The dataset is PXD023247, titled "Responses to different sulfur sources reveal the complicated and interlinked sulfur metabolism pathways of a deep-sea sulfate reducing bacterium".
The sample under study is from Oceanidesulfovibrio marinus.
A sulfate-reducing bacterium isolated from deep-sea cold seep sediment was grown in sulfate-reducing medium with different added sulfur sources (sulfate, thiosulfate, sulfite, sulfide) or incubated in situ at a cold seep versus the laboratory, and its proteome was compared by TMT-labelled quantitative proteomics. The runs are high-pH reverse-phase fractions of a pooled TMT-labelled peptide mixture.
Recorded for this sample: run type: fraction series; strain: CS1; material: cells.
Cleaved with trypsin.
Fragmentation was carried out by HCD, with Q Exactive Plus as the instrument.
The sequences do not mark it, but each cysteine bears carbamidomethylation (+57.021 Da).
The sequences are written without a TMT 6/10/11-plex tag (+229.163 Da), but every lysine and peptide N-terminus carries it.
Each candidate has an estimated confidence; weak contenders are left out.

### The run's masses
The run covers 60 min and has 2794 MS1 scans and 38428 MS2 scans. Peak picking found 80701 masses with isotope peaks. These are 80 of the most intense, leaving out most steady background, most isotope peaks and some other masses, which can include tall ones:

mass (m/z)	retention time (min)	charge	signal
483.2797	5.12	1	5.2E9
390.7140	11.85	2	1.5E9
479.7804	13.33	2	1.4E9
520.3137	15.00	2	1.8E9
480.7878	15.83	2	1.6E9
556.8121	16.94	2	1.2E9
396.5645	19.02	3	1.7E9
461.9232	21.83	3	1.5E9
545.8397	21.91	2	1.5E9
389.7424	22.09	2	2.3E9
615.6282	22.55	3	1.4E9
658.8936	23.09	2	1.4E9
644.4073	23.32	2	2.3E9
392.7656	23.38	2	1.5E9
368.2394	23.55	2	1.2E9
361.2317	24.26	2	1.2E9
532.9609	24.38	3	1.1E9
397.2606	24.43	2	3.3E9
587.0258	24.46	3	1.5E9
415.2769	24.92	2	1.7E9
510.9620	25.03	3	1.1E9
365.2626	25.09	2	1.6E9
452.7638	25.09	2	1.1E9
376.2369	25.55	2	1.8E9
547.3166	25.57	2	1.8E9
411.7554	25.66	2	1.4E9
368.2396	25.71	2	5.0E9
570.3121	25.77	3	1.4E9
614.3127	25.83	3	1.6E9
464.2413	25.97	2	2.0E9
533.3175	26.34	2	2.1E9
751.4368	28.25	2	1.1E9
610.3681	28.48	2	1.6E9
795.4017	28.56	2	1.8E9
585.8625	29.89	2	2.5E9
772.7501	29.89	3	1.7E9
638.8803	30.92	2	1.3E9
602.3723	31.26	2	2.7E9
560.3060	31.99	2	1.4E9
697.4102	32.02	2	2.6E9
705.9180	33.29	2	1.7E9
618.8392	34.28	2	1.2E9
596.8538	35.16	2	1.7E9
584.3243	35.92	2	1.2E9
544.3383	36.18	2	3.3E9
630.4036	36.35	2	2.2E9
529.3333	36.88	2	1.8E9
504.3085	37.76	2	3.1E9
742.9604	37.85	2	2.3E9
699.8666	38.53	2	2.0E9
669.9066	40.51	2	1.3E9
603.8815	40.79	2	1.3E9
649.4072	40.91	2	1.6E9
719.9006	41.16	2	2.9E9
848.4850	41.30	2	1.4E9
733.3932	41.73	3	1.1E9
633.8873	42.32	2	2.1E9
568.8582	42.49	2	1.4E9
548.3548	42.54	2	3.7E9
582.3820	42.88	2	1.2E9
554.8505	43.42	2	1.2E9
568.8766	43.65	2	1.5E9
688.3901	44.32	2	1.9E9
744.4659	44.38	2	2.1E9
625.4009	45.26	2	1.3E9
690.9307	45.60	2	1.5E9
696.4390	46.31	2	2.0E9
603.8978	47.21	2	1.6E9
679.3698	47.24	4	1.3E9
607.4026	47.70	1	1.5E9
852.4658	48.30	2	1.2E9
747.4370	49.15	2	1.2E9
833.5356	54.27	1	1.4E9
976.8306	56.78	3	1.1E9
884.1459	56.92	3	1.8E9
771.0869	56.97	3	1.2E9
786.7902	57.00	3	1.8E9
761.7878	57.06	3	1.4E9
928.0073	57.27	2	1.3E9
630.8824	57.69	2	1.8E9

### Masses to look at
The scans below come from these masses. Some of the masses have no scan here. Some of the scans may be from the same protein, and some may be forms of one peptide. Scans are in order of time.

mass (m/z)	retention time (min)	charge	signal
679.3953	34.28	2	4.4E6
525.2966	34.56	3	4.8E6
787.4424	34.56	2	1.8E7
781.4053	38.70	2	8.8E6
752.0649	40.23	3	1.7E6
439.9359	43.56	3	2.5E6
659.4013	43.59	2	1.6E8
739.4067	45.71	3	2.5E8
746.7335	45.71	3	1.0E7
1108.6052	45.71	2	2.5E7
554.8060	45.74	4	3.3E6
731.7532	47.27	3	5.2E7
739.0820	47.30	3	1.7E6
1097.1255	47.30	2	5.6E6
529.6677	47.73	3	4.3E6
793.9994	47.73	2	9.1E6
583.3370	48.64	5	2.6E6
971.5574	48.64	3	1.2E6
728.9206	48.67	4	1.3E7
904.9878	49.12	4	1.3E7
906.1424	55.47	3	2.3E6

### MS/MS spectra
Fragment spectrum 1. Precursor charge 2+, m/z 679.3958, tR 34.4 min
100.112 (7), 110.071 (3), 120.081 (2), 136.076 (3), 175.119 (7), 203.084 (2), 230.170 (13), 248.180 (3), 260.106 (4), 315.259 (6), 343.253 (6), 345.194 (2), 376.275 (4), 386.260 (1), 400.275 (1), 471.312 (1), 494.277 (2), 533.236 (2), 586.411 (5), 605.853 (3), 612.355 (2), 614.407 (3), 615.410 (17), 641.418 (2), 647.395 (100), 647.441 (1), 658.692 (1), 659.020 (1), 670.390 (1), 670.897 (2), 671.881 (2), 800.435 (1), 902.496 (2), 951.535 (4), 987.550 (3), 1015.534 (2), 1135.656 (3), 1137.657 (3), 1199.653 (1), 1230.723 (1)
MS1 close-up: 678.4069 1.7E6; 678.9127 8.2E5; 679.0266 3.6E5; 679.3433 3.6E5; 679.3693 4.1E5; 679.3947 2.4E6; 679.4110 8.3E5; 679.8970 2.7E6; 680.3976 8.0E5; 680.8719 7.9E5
Interpretation: IGAGLM(ox)GGPLAR (prob. 85%)
Annotated peaks:
| m/z | ion |
|---|---|
| 647.395 | parent-CH4SO++ |
| 230.170 | tag ion |
| 175.119 | y1 |
| 343.253 | b1 |
| 315.259 | a1 |
| 951.535 | y11-CH4SO |
| 670.897 | parent-H2O++ 13C |
| 1015.534 | y11 |
| 902.496 | b8 |
| 641.418 | b5 |
| 400.275 | b2 |
| 471.312 | b3 |
| 670.390 | parent-H2O++ |

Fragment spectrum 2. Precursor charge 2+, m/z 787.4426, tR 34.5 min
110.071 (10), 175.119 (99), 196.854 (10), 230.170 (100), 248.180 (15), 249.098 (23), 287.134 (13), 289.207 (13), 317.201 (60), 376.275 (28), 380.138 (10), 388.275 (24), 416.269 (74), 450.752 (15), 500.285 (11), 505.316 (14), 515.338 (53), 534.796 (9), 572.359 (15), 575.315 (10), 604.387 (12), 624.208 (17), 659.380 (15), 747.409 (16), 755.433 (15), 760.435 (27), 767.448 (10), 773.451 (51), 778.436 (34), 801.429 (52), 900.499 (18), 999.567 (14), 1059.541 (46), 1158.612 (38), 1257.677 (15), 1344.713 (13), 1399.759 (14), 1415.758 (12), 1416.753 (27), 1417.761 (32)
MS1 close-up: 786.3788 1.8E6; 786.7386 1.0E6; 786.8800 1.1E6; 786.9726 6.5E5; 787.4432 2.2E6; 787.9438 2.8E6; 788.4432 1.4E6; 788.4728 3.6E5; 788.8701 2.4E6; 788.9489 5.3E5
Interpretation: SVVGGGDVVSAIER (prob. 99%)
Annotated peaks:
| m/z | ion |
|---|---|
| 230.170 | tag ion |
| 175.119 | y1 |
| 416.269 | b2 |
| 317.201 | b1 |
| 515.338 | b3 |
| 801.429 | b7 |
| 773.451 | y7 |
| 1059.541 | y11 |
| 1158.612 | y12 |
| 778.436 | parent-H2O++ |
| 388.275 | a2 |
| 900.499 | b8 |
| 1257.677 | y13 |
| 572.359 | b4 |
| 755.433 | y7-H2O |
| 1399.759 | b13 |
| 999.567 | b9 |
| 289.207 | a1 |
| 287.134 | y2-NH3 |
| 575.315 | y5 |

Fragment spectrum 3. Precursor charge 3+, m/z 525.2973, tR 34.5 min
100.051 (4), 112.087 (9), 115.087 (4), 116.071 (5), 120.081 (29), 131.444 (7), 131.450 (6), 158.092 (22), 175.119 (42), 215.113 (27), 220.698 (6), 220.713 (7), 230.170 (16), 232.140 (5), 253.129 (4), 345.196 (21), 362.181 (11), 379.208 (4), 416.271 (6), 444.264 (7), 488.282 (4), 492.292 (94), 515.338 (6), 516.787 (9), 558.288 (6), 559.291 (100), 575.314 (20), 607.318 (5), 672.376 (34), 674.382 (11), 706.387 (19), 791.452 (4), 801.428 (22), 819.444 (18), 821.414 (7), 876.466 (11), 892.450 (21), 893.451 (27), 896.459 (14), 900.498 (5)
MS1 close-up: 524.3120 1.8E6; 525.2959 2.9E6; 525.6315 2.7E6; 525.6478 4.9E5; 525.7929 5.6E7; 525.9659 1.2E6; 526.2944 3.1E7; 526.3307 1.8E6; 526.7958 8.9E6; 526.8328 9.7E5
The same neutral mass as scan 2, at another charge and at about the same time. Shared peaks include scan 2's b2, b3, b7, b8, y1 and y5.
Interpretation: SVVGGGDVVSAIER (prob. 99%)
Annotated peaks:
| m/z | ion |
|---|---|
| 175.119 | y1 |
| 158.092 | y1-NH3 |
| 801.428 | b7 |
| 575.314 | y5 |
| 230.170 | tag ion |
| 674.382 | y6 |
| 112.087 | Imm-R-NH3 |
| 416.271 | b2 |
| 515.338 | b3 |
| 558.288 | y5-NH3 |
| 900.498 | b8 |
| 488.282 | y4 |

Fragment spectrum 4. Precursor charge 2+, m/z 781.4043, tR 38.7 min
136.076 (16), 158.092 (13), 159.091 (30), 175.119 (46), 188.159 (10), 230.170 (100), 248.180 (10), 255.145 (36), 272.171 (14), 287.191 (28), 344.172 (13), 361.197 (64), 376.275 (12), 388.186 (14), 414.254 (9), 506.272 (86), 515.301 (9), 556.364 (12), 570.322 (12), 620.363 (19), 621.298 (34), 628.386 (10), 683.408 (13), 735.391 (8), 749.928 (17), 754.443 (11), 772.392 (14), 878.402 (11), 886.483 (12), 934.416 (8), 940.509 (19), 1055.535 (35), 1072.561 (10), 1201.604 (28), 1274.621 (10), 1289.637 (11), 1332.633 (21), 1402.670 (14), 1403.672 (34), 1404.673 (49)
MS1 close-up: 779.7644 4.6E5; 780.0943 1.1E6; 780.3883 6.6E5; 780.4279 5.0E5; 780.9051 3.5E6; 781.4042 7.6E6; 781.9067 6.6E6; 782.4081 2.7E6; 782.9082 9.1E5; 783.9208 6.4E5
Interpretation: GPWLAADDYAPR with an M+1 precursor (prob. 99%)
Annotated peaks:
| m/z | ion |
|---|---|
| 230.170 | tag ion |
| 506.272 | y4 |
| 175.119 | y1 |
| 255.145 | y2-NH3 |
| 1055.535 | b8 |
| 621.298 | y5 |
| 159.091 | Imm-W |
| 287.191 | b1 |
| 940.509 | b7 |
| 136.076 | Imm-Y |
| 272.171 | y2 |
| 772.392 | parent-NH3++ |
| 683.408 | b4 |
| 158.092 | y1-NH3 |
| 570.322 | b3 |
| 878.402 | y8 |
| 754.443 | b5 |
| 1289.637 | b10 |
| 1274.621 | y11 |

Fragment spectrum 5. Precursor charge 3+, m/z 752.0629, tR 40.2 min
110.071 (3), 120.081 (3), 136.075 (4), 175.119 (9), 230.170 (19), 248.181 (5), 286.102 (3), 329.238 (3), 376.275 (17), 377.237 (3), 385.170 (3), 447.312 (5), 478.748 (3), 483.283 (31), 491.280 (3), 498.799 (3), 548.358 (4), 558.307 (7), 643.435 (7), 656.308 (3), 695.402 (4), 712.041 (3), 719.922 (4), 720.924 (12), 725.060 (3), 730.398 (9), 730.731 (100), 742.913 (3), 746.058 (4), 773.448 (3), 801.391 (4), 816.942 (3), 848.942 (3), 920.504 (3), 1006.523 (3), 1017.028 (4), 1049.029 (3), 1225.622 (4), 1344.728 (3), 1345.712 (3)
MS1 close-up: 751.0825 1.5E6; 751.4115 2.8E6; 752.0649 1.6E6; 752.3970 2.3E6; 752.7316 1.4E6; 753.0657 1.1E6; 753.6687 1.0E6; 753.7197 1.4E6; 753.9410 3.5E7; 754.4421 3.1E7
Interpretation: VNDQDM(ox)ILDIGPQTAK plus a sodium ion in place of a proton (+21.982 Da), site not determined (prob. 40%)
Annotated peaks:
| m/z | ion |
|---|---|
| 730.731 | parent-CH4SO+++ |
| 230.170 | tag ion |
| 376.275 | y1 |
| 558.307 | b3 |
| 447.312 | y2 |
| 746.058 | parent-H2O+++ |
| 548.358 | y3 |
| 801.391 | b5 |
| 329.238 | b1 |
| 816.942 | y13-CH4SO++ |
| 848.942 | y13++ |

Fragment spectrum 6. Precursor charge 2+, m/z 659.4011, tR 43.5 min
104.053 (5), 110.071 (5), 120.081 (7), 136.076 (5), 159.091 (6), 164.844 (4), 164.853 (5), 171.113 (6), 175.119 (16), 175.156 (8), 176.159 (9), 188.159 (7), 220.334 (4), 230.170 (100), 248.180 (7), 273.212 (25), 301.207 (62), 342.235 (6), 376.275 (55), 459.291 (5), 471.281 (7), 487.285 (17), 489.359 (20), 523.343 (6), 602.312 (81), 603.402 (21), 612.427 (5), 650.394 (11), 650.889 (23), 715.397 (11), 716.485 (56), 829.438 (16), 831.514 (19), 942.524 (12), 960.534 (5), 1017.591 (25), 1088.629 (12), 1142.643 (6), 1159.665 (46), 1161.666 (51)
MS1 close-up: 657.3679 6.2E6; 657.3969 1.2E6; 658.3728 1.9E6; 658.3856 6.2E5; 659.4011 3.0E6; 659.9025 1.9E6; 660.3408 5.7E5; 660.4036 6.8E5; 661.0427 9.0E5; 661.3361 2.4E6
Interpretation: AWDLNLK (prob. 99%)
Annotated peaks:
| m/z | ion |
|---|---|
| 230.170 | tag ion |
| 602.312 | b3 |
| 301.207 | b1 |
| 716.485 | y4 |
| 376.275 | y1 |
| 273.212 | a1 |
| 1017.591 | y6 |
| 650.889 | parent-NH3++ |
| 603.402 | y3 |
| 489.359 | y2 |
| 831.514 | y5 |
| 487.285 | b2 |
| 829.438 | b5 |
| 942.524 | b6 |
| 715.397 | b4 |
| 650.394 | parent-H2O++ |
| 159.091 | Imm-W |
| 459.291 | a2 |

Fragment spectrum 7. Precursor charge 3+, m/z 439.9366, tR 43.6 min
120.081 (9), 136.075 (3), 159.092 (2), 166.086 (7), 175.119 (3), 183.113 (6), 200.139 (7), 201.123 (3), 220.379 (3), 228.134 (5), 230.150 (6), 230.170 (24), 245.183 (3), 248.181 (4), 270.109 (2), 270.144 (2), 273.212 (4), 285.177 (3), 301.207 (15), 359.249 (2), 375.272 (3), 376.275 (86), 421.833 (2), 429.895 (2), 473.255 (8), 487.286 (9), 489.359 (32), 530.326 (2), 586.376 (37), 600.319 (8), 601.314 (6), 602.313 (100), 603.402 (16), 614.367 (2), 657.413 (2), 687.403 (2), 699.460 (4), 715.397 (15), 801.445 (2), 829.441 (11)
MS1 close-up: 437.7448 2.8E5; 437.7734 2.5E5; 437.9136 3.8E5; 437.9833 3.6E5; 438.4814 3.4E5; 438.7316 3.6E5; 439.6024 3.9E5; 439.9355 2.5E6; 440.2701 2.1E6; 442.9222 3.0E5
The same neutral mass as scan 6, in a different charge state and at about the same time. The peaks in common include scan 6's b1, b2, b3, b4, b5, y1, y2 and y3.
Interpretation: AWDLNLK (prob. 99%)
Annotated peaks:
| m/z | ion |
|---|---|
| 602.313 | b3 |
| 376.275 | y1 |
| 586.376 | y3-NH3 |
| 489.359 | y2 |
| 230.170 | tag ion |
| 603.402 | y3 |
| 301.207 | b1 |
| 715.397 | b4 |
| 829.441 | b5 |
| 487.286 | b2 |
| 200.139 | int(LN-CO) |
| 228.134 | int(LN) |
| 273.212 | a1 |
| 699.460 | y4-NH3 |
| 245.183 | y2++ |
| 801.445 | a5 |
| 687.403 | a4 |
| 159.092 | Imm-W |
| 359.249 | y1-NH3 |

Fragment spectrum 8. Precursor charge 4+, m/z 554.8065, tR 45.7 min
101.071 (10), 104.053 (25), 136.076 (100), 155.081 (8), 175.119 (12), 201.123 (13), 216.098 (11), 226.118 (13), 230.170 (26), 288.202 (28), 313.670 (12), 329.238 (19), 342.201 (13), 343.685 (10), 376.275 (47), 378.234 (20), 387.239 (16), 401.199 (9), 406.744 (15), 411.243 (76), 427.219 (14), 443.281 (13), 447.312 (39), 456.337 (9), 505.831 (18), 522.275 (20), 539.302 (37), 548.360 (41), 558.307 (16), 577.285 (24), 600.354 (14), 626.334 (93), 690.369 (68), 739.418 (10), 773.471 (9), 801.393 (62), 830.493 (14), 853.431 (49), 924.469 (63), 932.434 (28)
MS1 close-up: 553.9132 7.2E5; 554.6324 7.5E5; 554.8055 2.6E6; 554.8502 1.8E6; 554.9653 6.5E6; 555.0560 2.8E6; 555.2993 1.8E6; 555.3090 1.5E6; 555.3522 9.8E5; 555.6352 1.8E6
Interpretation: VNDQDMILDIGPQTAK (prob. 99%)
Annotated peaks:
| m/z | ion |
|---|---|
| 801.393 | b5 |
| 376.275 | y1 |
| 548.360 | y3 |
| 447.312 | y2 |
| 932.434 | b6 |
| 230.170 | tag ion |
| 104.053 | Imm-M |
| 378.234 | y5-H2O++ |
| 329.238 | b1 |
| 387.239 | y5++ |
| 558.307 | b3 |
| 406.744 | y6-H2O++ |
| 830.493 | y6 |
| 342.201 | int(ILD) |
| 443.281 | b2 |
| 101.071 | Imm-Q |
| 773.471 | y5 |

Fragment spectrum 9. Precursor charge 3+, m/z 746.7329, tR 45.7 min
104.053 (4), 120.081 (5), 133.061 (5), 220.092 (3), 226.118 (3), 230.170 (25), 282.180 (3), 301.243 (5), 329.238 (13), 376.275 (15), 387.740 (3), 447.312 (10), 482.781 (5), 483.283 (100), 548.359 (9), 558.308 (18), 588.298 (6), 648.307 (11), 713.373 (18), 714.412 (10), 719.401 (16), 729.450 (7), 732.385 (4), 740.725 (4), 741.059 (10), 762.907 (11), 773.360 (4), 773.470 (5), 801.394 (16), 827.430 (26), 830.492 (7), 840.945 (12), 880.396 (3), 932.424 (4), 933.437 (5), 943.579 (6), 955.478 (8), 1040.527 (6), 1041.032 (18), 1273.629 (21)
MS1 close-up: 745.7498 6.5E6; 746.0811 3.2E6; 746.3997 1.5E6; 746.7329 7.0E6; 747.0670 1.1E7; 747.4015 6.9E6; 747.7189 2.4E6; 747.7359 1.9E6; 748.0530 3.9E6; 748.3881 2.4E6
Relative to scan 8, this peptide measures about 21.98 Da heavier. The peaks in common include that scan's b1, b3, b5, y1, y2, y3, y5 and y6.
Interpretation: VNDQDMILDIGPQTAK plus a sodium ion in place of a proton (+21.982 Da), site not determined (prob. 90%)
Annotated peaks:
| m/z | ion |
|---|---|
| 230.170 | tag ion |
| 558.308 | b3 |
| 719.401 | y11++ |
| 801.394 | b5 |
| 376.275 | y1 |
| 329.238 | b1 |
| 840.945 | y13++ |
| 741.059 | parent-NH3+++ |
| 447.312 | y2 |
| 548.359 | y3 |
| 955.478 | y15++ |
| 830.492 | y6 |
| 943.579 | y7 |
| 301.243 | a1 |
| 773.470 | y5 |
| 740.725 | parent-H2O+++ |
| 104.053 | Imm-M |

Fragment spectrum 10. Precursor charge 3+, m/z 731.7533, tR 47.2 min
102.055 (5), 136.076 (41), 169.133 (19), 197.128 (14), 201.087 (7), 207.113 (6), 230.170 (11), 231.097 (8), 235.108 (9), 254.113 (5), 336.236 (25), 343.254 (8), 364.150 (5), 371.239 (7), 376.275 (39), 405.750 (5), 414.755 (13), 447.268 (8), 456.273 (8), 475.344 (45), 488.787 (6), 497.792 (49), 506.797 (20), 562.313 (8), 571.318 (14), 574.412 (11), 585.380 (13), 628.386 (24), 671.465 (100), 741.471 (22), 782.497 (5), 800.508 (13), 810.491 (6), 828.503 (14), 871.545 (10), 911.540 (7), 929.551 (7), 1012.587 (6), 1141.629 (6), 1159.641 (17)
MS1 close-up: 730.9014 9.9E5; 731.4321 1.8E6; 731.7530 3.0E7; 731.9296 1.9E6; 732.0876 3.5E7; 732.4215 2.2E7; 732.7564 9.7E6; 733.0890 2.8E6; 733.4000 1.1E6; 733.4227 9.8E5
Interpretation: IVADLSTTEYAEPVVK (prob. 99%)
Annotated peaks:
| m/z | ion |
|---|---|
| 671.465 | y4 |
| 475.344 | y2 |
| 136.076 | Imm-Y |
| 376.275 | y1 |
| 336.236 | y4++ |
| 628.386 | b4 |
| 741.471 | b5 |
| 169.133 | int(PV-CO) |
| 1159.641 | b9 |
| 197.128 | int(PV) |
| 828.503 | b6 |
| 800.508 | y5 |
| 574.412 | y3 |
| 230.170 | tag ion |
| 871.545 | y6 |
| 235.108 | int(YA) |
| 231.097 | int(TE) |
| 343.254 | b1 |
| 911.540 | b7-H2O |
| 929.551 | b7 |
| 201.087 | int(AE) |
| 810.491 | b6-H2O |
| 1012.587 | b8-H2O |
| 1141.629 | b9-H2O |
| 207.113 | int(YA-CO) |
| 364.150 | int(EYA) |
| 782.497 | y5-H2O |
| 102.055 | Imm-E |

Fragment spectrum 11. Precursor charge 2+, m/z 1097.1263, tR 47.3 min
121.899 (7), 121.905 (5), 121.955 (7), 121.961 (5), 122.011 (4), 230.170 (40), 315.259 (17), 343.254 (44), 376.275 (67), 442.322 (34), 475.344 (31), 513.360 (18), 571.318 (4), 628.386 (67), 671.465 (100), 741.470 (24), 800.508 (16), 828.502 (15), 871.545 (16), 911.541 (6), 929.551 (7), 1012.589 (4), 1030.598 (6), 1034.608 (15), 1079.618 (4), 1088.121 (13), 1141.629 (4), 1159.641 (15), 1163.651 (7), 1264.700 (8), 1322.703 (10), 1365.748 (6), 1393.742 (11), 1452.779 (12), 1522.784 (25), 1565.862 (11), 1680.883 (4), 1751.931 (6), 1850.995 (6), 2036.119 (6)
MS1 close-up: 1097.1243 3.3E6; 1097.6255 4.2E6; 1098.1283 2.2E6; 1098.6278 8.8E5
The same neutral mass as scan 10, in a different charge state and at about the same time. Shared peaks include that scan's b6, b7, b9, y1, y2, y4, y5 and y6.
Interpretation: IVADLSTTEYAEPVVK (prob. 99%)
Annotated peaks:
| m/z | ion |
|---|---|
| 671.465 | y4 |
| 628.386 | b4 |
| 376.275 | y1 |
| 343.254 | b1 |
| 230.170 | tag ion |
| 442.322 | b2 |
| 475.344 | y2 |
| 1522.784 | b12 |
| 741.470 | b5 |
| 513.360 | b3 |
| 315.259 | a1 |
| 800.508 | y5 |
| 871.545 | y6 |
| 1159.641 | b9 |
| 828.502 | b6 |
| 1034.608 | y7 |
| 1088.121 | parent-H2O++ |
| 1452.779 | y11 |
| 1565.862 | y12 |
| 1393.742 | b11 |
| 1322.703 | b10 |
| 1264.700 | y9 |
| 1163.651 | y8 |
| 929.551 | b7 |
| 1365.748 | y10 |
| 1030.598 | b8 |
| 1850.995 | y15 |
| 911.541 | b7-H2O |
| 1751.931 | y14 |
| 1680.883 | y13 |
| 1141.629 | b9-H2O |
| 1012.589 | b8-H2O |

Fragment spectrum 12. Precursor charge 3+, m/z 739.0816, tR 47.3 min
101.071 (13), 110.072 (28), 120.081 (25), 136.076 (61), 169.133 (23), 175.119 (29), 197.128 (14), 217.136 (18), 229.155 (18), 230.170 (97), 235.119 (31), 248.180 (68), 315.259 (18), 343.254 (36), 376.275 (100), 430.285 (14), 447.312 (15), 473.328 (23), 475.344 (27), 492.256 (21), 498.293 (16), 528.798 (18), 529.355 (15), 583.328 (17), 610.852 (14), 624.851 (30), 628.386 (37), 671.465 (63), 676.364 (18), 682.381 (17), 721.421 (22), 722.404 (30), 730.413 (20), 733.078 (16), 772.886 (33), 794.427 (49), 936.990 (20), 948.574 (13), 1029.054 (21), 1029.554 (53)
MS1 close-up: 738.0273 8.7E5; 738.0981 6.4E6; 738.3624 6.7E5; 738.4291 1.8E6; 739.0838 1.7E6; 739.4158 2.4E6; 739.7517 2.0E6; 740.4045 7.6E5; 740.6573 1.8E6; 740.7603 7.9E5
Interpretation: IVADLSTTEYAEPVVK, carrying a sodium ion in place of a proton (+21.982 Da) at an undetermined site (prob. 40%)
Annotated peaks:
| m/z | ion |
|---|---|
| 376.275 | y1 |
| 230.170 | tag ion |
| 671.465 | y4 |
| 136.076 | Imm-Y |
| 794.427 | y12++ |
| 628.386 | b4 |
| 343.254 | b1 |
| 475.344 | y2 |
| 936.990 | y15++ |
| 315.259 | a1 |
| 733.078 | parent-H2O+++ |

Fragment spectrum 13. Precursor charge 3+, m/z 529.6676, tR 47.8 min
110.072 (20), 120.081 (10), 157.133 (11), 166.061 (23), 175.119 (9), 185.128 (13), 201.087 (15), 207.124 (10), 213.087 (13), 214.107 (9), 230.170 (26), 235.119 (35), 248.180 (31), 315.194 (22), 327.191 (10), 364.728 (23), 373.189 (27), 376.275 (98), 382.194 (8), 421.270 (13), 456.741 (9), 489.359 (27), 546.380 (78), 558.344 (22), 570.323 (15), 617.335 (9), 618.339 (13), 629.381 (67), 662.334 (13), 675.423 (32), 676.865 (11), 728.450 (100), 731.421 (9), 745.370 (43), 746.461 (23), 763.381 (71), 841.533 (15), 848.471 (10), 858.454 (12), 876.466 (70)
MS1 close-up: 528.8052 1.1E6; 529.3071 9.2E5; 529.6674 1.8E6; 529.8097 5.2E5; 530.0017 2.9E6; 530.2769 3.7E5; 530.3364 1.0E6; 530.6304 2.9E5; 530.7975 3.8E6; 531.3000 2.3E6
Interpretation: TNLAVLAEGIK (prob. 99%)
Annotated peaks:
| m/z | ion |
|---|---|
| 728.450 | b5 |
| 376.275 | y1 |
| 546.380 | y3 |
| 629.381 | b4 |
| 675.423 | y4 |
| 489.359 | y2 |
| 230.170 | tag ion |
| 364.728 | y5-H2O++ |
| 746.461 | y5 |
| 558.344 | b3 |
| 841.533 | b6 |
| 201.087 | int(AE) |
| 421.270 | y6-H2O++ |
| 185.128 | int(LA) |
| 157.133 | int(LA-CO) |

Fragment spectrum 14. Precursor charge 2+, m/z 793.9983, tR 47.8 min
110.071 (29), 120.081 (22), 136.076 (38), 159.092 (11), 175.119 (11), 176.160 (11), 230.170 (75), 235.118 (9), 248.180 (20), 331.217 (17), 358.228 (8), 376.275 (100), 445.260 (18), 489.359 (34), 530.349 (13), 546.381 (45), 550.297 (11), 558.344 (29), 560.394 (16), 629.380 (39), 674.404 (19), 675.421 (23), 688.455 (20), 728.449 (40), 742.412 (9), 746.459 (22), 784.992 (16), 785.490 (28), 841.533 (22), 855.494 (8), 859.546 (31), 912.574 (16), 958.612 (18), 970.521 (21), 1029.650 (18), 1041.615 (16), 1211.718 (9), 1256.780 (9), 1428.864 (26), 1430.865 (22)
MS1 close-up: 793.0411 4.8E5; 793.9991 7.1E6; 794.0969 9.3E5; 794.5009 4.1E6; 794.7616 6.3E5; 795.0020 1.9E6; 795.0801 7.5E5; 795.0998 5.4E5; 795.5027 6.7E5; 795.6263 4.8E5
Same neutral mass as scan 13, at another charge and at about the same time. Recurring here: that scan's b4, b5, b6, y1, y2, y3, y4 and y5.
Interpretation: TNLAVLAEGIK (prob. 99%)
Annotated peaks:
| m/z | ion |
|---|---|
| 376.275 | y1 |
| 230.170 | tag ion |
| 546.381 | y3 |
| 728.449 | b5 |
| 629.380 | b4 |
| 489.359 | y2 |
| 859.546 | y6 |
| 558.344 | b3 |
| 785.490 | parent-NH3++ |
| 675.421 | y4 |
| 746.459 | y5 |
| 841.533 | b6 |
| 445.260 | b2 |
| 958.612 | y7 |
| 1029.650 | y8 |
| 331.217 | b1 |
| 784.992 | parent-H2O++ |
| 912.574 | b7 |
| 1041.615 | b8 |
| 530.349 | a3 |
| 1211.718 | b10 |
| 1256.780 | y10 |

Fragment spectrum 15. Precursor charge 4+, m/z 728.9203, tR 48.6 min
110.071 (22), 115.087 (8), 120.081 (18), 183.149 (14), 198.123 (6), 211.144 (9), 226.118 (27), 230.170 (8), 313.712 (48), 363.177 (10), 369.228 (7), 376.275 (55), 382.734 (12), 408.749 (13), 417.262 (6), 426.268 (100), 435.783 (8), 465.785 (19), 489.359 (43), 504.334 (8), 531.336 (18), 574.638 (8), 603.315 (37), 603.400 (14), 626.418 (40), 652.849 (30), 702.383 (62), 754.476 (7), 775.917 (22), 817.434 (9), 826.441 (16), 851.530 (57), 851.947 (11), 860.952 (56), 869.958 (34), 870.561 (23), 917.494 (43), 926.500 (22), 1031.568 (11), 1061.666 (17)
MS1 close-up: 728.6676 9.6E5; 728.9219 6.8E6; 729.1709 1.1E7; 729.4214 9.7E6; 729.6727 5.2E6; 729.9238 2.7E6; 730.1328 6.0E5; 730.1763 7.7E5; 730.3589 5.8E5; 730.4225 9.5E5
Interpretation: DLKDCDVVFTSLPLPQHIK (prob. 99%)
Annotated peaks:
| m/z | ion |
|---|---|
| 426.268 | y5++ |
| 702.383 | b8++ |
| 851.530 | y5 |
| 860.952 | b11-H2O++ |
| 376.275 | y1 |
| 313.712 | y3++ |
| 917.494 | b12-H2O++ |
| 489.359 | y2 |
| 626.418 | y3 |
| 603.315 | b6++ |
| 869.958 | b11++ |
| 652.849 | b7++ |
| 226.118 | int(PQ) |
| 110.071 | Imm-H |
| 775.917 | b9++ |
| 926.500 | b12++ |
| 465.785 | b4++ |
| 120.081 | Imm-F |
| 531.336 | y7++ |
| 1061.666 | y7 |
| 826.441 | b10++ |
| 183.149 | int(LP-CO) |
| 1031.568 | b14++ |
| 363.177 | int(PQH) |
| 211.144 | int(LP) |
| 817.434 | b10-H2O++ |
| 230.170 | tag ion |
| 754.476 | y4 |
| 369.228 | y4-NH3++ |
| 198.123 | int(PQ-CO) |

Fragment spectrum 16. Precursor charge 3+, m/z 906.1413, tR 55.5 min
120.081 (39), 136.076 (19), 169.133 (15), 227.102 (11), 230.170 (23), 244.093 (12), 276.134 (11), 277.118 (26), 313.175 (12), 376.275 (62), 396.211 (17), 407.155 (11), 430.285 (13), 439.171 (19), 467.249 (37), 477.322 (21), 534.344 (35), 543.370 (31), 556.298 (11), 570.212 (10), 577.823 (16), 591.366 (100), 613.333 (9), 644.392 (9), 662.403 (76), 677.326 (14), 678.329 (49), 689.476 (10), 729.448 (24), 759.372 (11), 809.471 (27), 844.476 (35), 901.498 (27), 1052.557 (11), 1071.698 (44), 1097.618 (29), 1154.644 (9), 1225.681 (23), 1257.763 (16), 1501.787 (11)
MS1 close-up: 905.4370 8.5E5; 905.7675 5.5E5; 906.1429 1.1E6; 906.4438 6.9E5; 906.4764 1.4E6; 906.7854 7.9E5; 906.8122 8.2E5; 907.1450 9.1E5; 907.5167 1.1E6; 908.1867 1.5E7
Interpretation: TVLWN(deam)GPVGAFEYDQFAGGTK (prob. 99%)
Annotated peaks:
| m/z | ion |
|---|---|
| 591.366 | y4 |
| 662.403 | y5 |
| 376.275 | y1 |
| 120.081 | Imm-F |
| 534.344 | y3 |
| 844.476 | b5 |
| 543.370 | b3 |
| 1097.618 | b8 |
| 809.471 | y6 |
| 901.498 | b6 |
| 277.118 | int(FE) |
| 729.448 | b4 |
| 1225.681 | b10 |
| 230.170 | tag ion |
| 477.322 | y2 |
| 136.076 | Imm-Y |
| 430.285 | b2 |
| 244.093 | int(DQ) |
| 1501.787 | b12 |
| 1052.557 | y8 |
| 407.155 | int(YDQ) |
| 276.134 | int(QF) |
| 1154.644 | b9 |
| 644.392 | y5-H2O |

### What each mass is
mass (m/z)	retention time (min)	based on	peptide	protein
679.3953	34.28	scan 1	IGAGLM(ox)GGPLAR	NAD(P)-dependent oxidoreductase (A0A6P1ZEQ8)
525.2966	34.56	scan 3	SVVGGGDVVSAIER	pgk
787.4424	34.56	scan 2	SVVGGGDVVSAIER	pgk
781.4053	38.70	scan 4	GPWLAADDYAPR with an M+1 precursor	NAD(P)-dependent oxidoreductase (A0A6P1ZEQ8)
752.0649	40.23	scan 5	VNDQDM(ox)ILDIGPQTAK plus a sodium ion in place of a proton (+21.982 Da), site not determined (only a guess)	pgk, if the peptide is right
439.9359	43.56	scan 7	AWDLNLK	NAD(P)-dependent oxidoreductase (A0A6P1ZEQ8)
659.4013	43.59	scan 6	AWDLNLK	NAD(P)-dependent oxidoreductase (A0A6P1ZEQ8)
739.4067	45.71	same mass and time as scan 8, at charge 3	VNDQDMILDIGPQTAK	pgk
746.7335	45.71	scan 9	VNDQDMILDIGPQTAK with a sodium ion in place of a proton (+21.982 Da) (unlocalised)	pgk
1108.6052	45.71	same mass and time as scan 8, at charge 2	VNDQDMILDIGPQTAK	pgk
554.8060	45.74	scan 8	VNDQDMILDIGPQTAK	pgk
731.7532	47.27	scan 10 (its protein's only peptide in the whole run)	IVADLSTTEYAEPVVK	AMIN domain-containing protein (A0ABX6NN86) (rests on one peptide)
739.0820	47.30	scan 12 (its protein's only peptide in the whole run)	IVADLSTTEYAEPVVK with a sodium ion in place of a proton (+21.982 Da) (unlocalised) (only a guess)	AMIN domain-containing protein (A0ABX6NN86), if the peptide is right (rests on one peptide)
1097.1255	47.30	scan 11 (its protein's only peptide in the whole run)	IVADLSTTEYAEPVVK	AMIN domain-containing protein (A0ABX6NN86) (rests on one peptide)
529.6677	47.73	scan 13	TNLAVLAEGIK	NAD(P)-dependent oxidoreductase (A0A6P1ZEQ8)
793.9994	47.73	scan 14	TNLAVLAEGIK	NAD(P)-dependent oxidoreductase (A0A6P1ZEQ8)
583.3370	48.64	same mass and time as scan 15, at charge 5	DLKDCDVVFTSLPLPQHIK	NAD(P)-dependent oxidoreductase (A0A6P1ZEQ8)
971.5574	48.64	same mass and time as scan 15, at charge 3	DLKDCDVVFTSLPLPQHIK	NAD(P)-dependent oxidoreductase (A0A6P1ZEQ8)
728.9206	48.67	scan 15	DLKDCDVVFTSLPLPQHIK	NAD(P)-dependent oxidoreductase (A0A6P1ZEQ8)
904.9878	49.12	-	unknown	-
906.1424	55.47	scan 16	TVLWN(deam)GPVGAFEYDQFAGGTK	pgk

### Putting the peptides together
- Scans 1, 4, 6, 7, 13, 14 and 15: 5 peptides of NAD(P)-dependent oxidoreductase (DQK91_14375, A0A6P1ZEQ8). These scans cover residues 6-17, 54-72, 179-189, 219-230 and 249-255 of its 286 residues.
- Scans 2, 3, 8, 9 and 16: 3 peptides of Phosphoglycerate kinase (pgk, A0A6P1ZLI5). These scans cover residues 282-297, 308-328 and 341-354 of its 392 residues. Scan 5 may belong here too.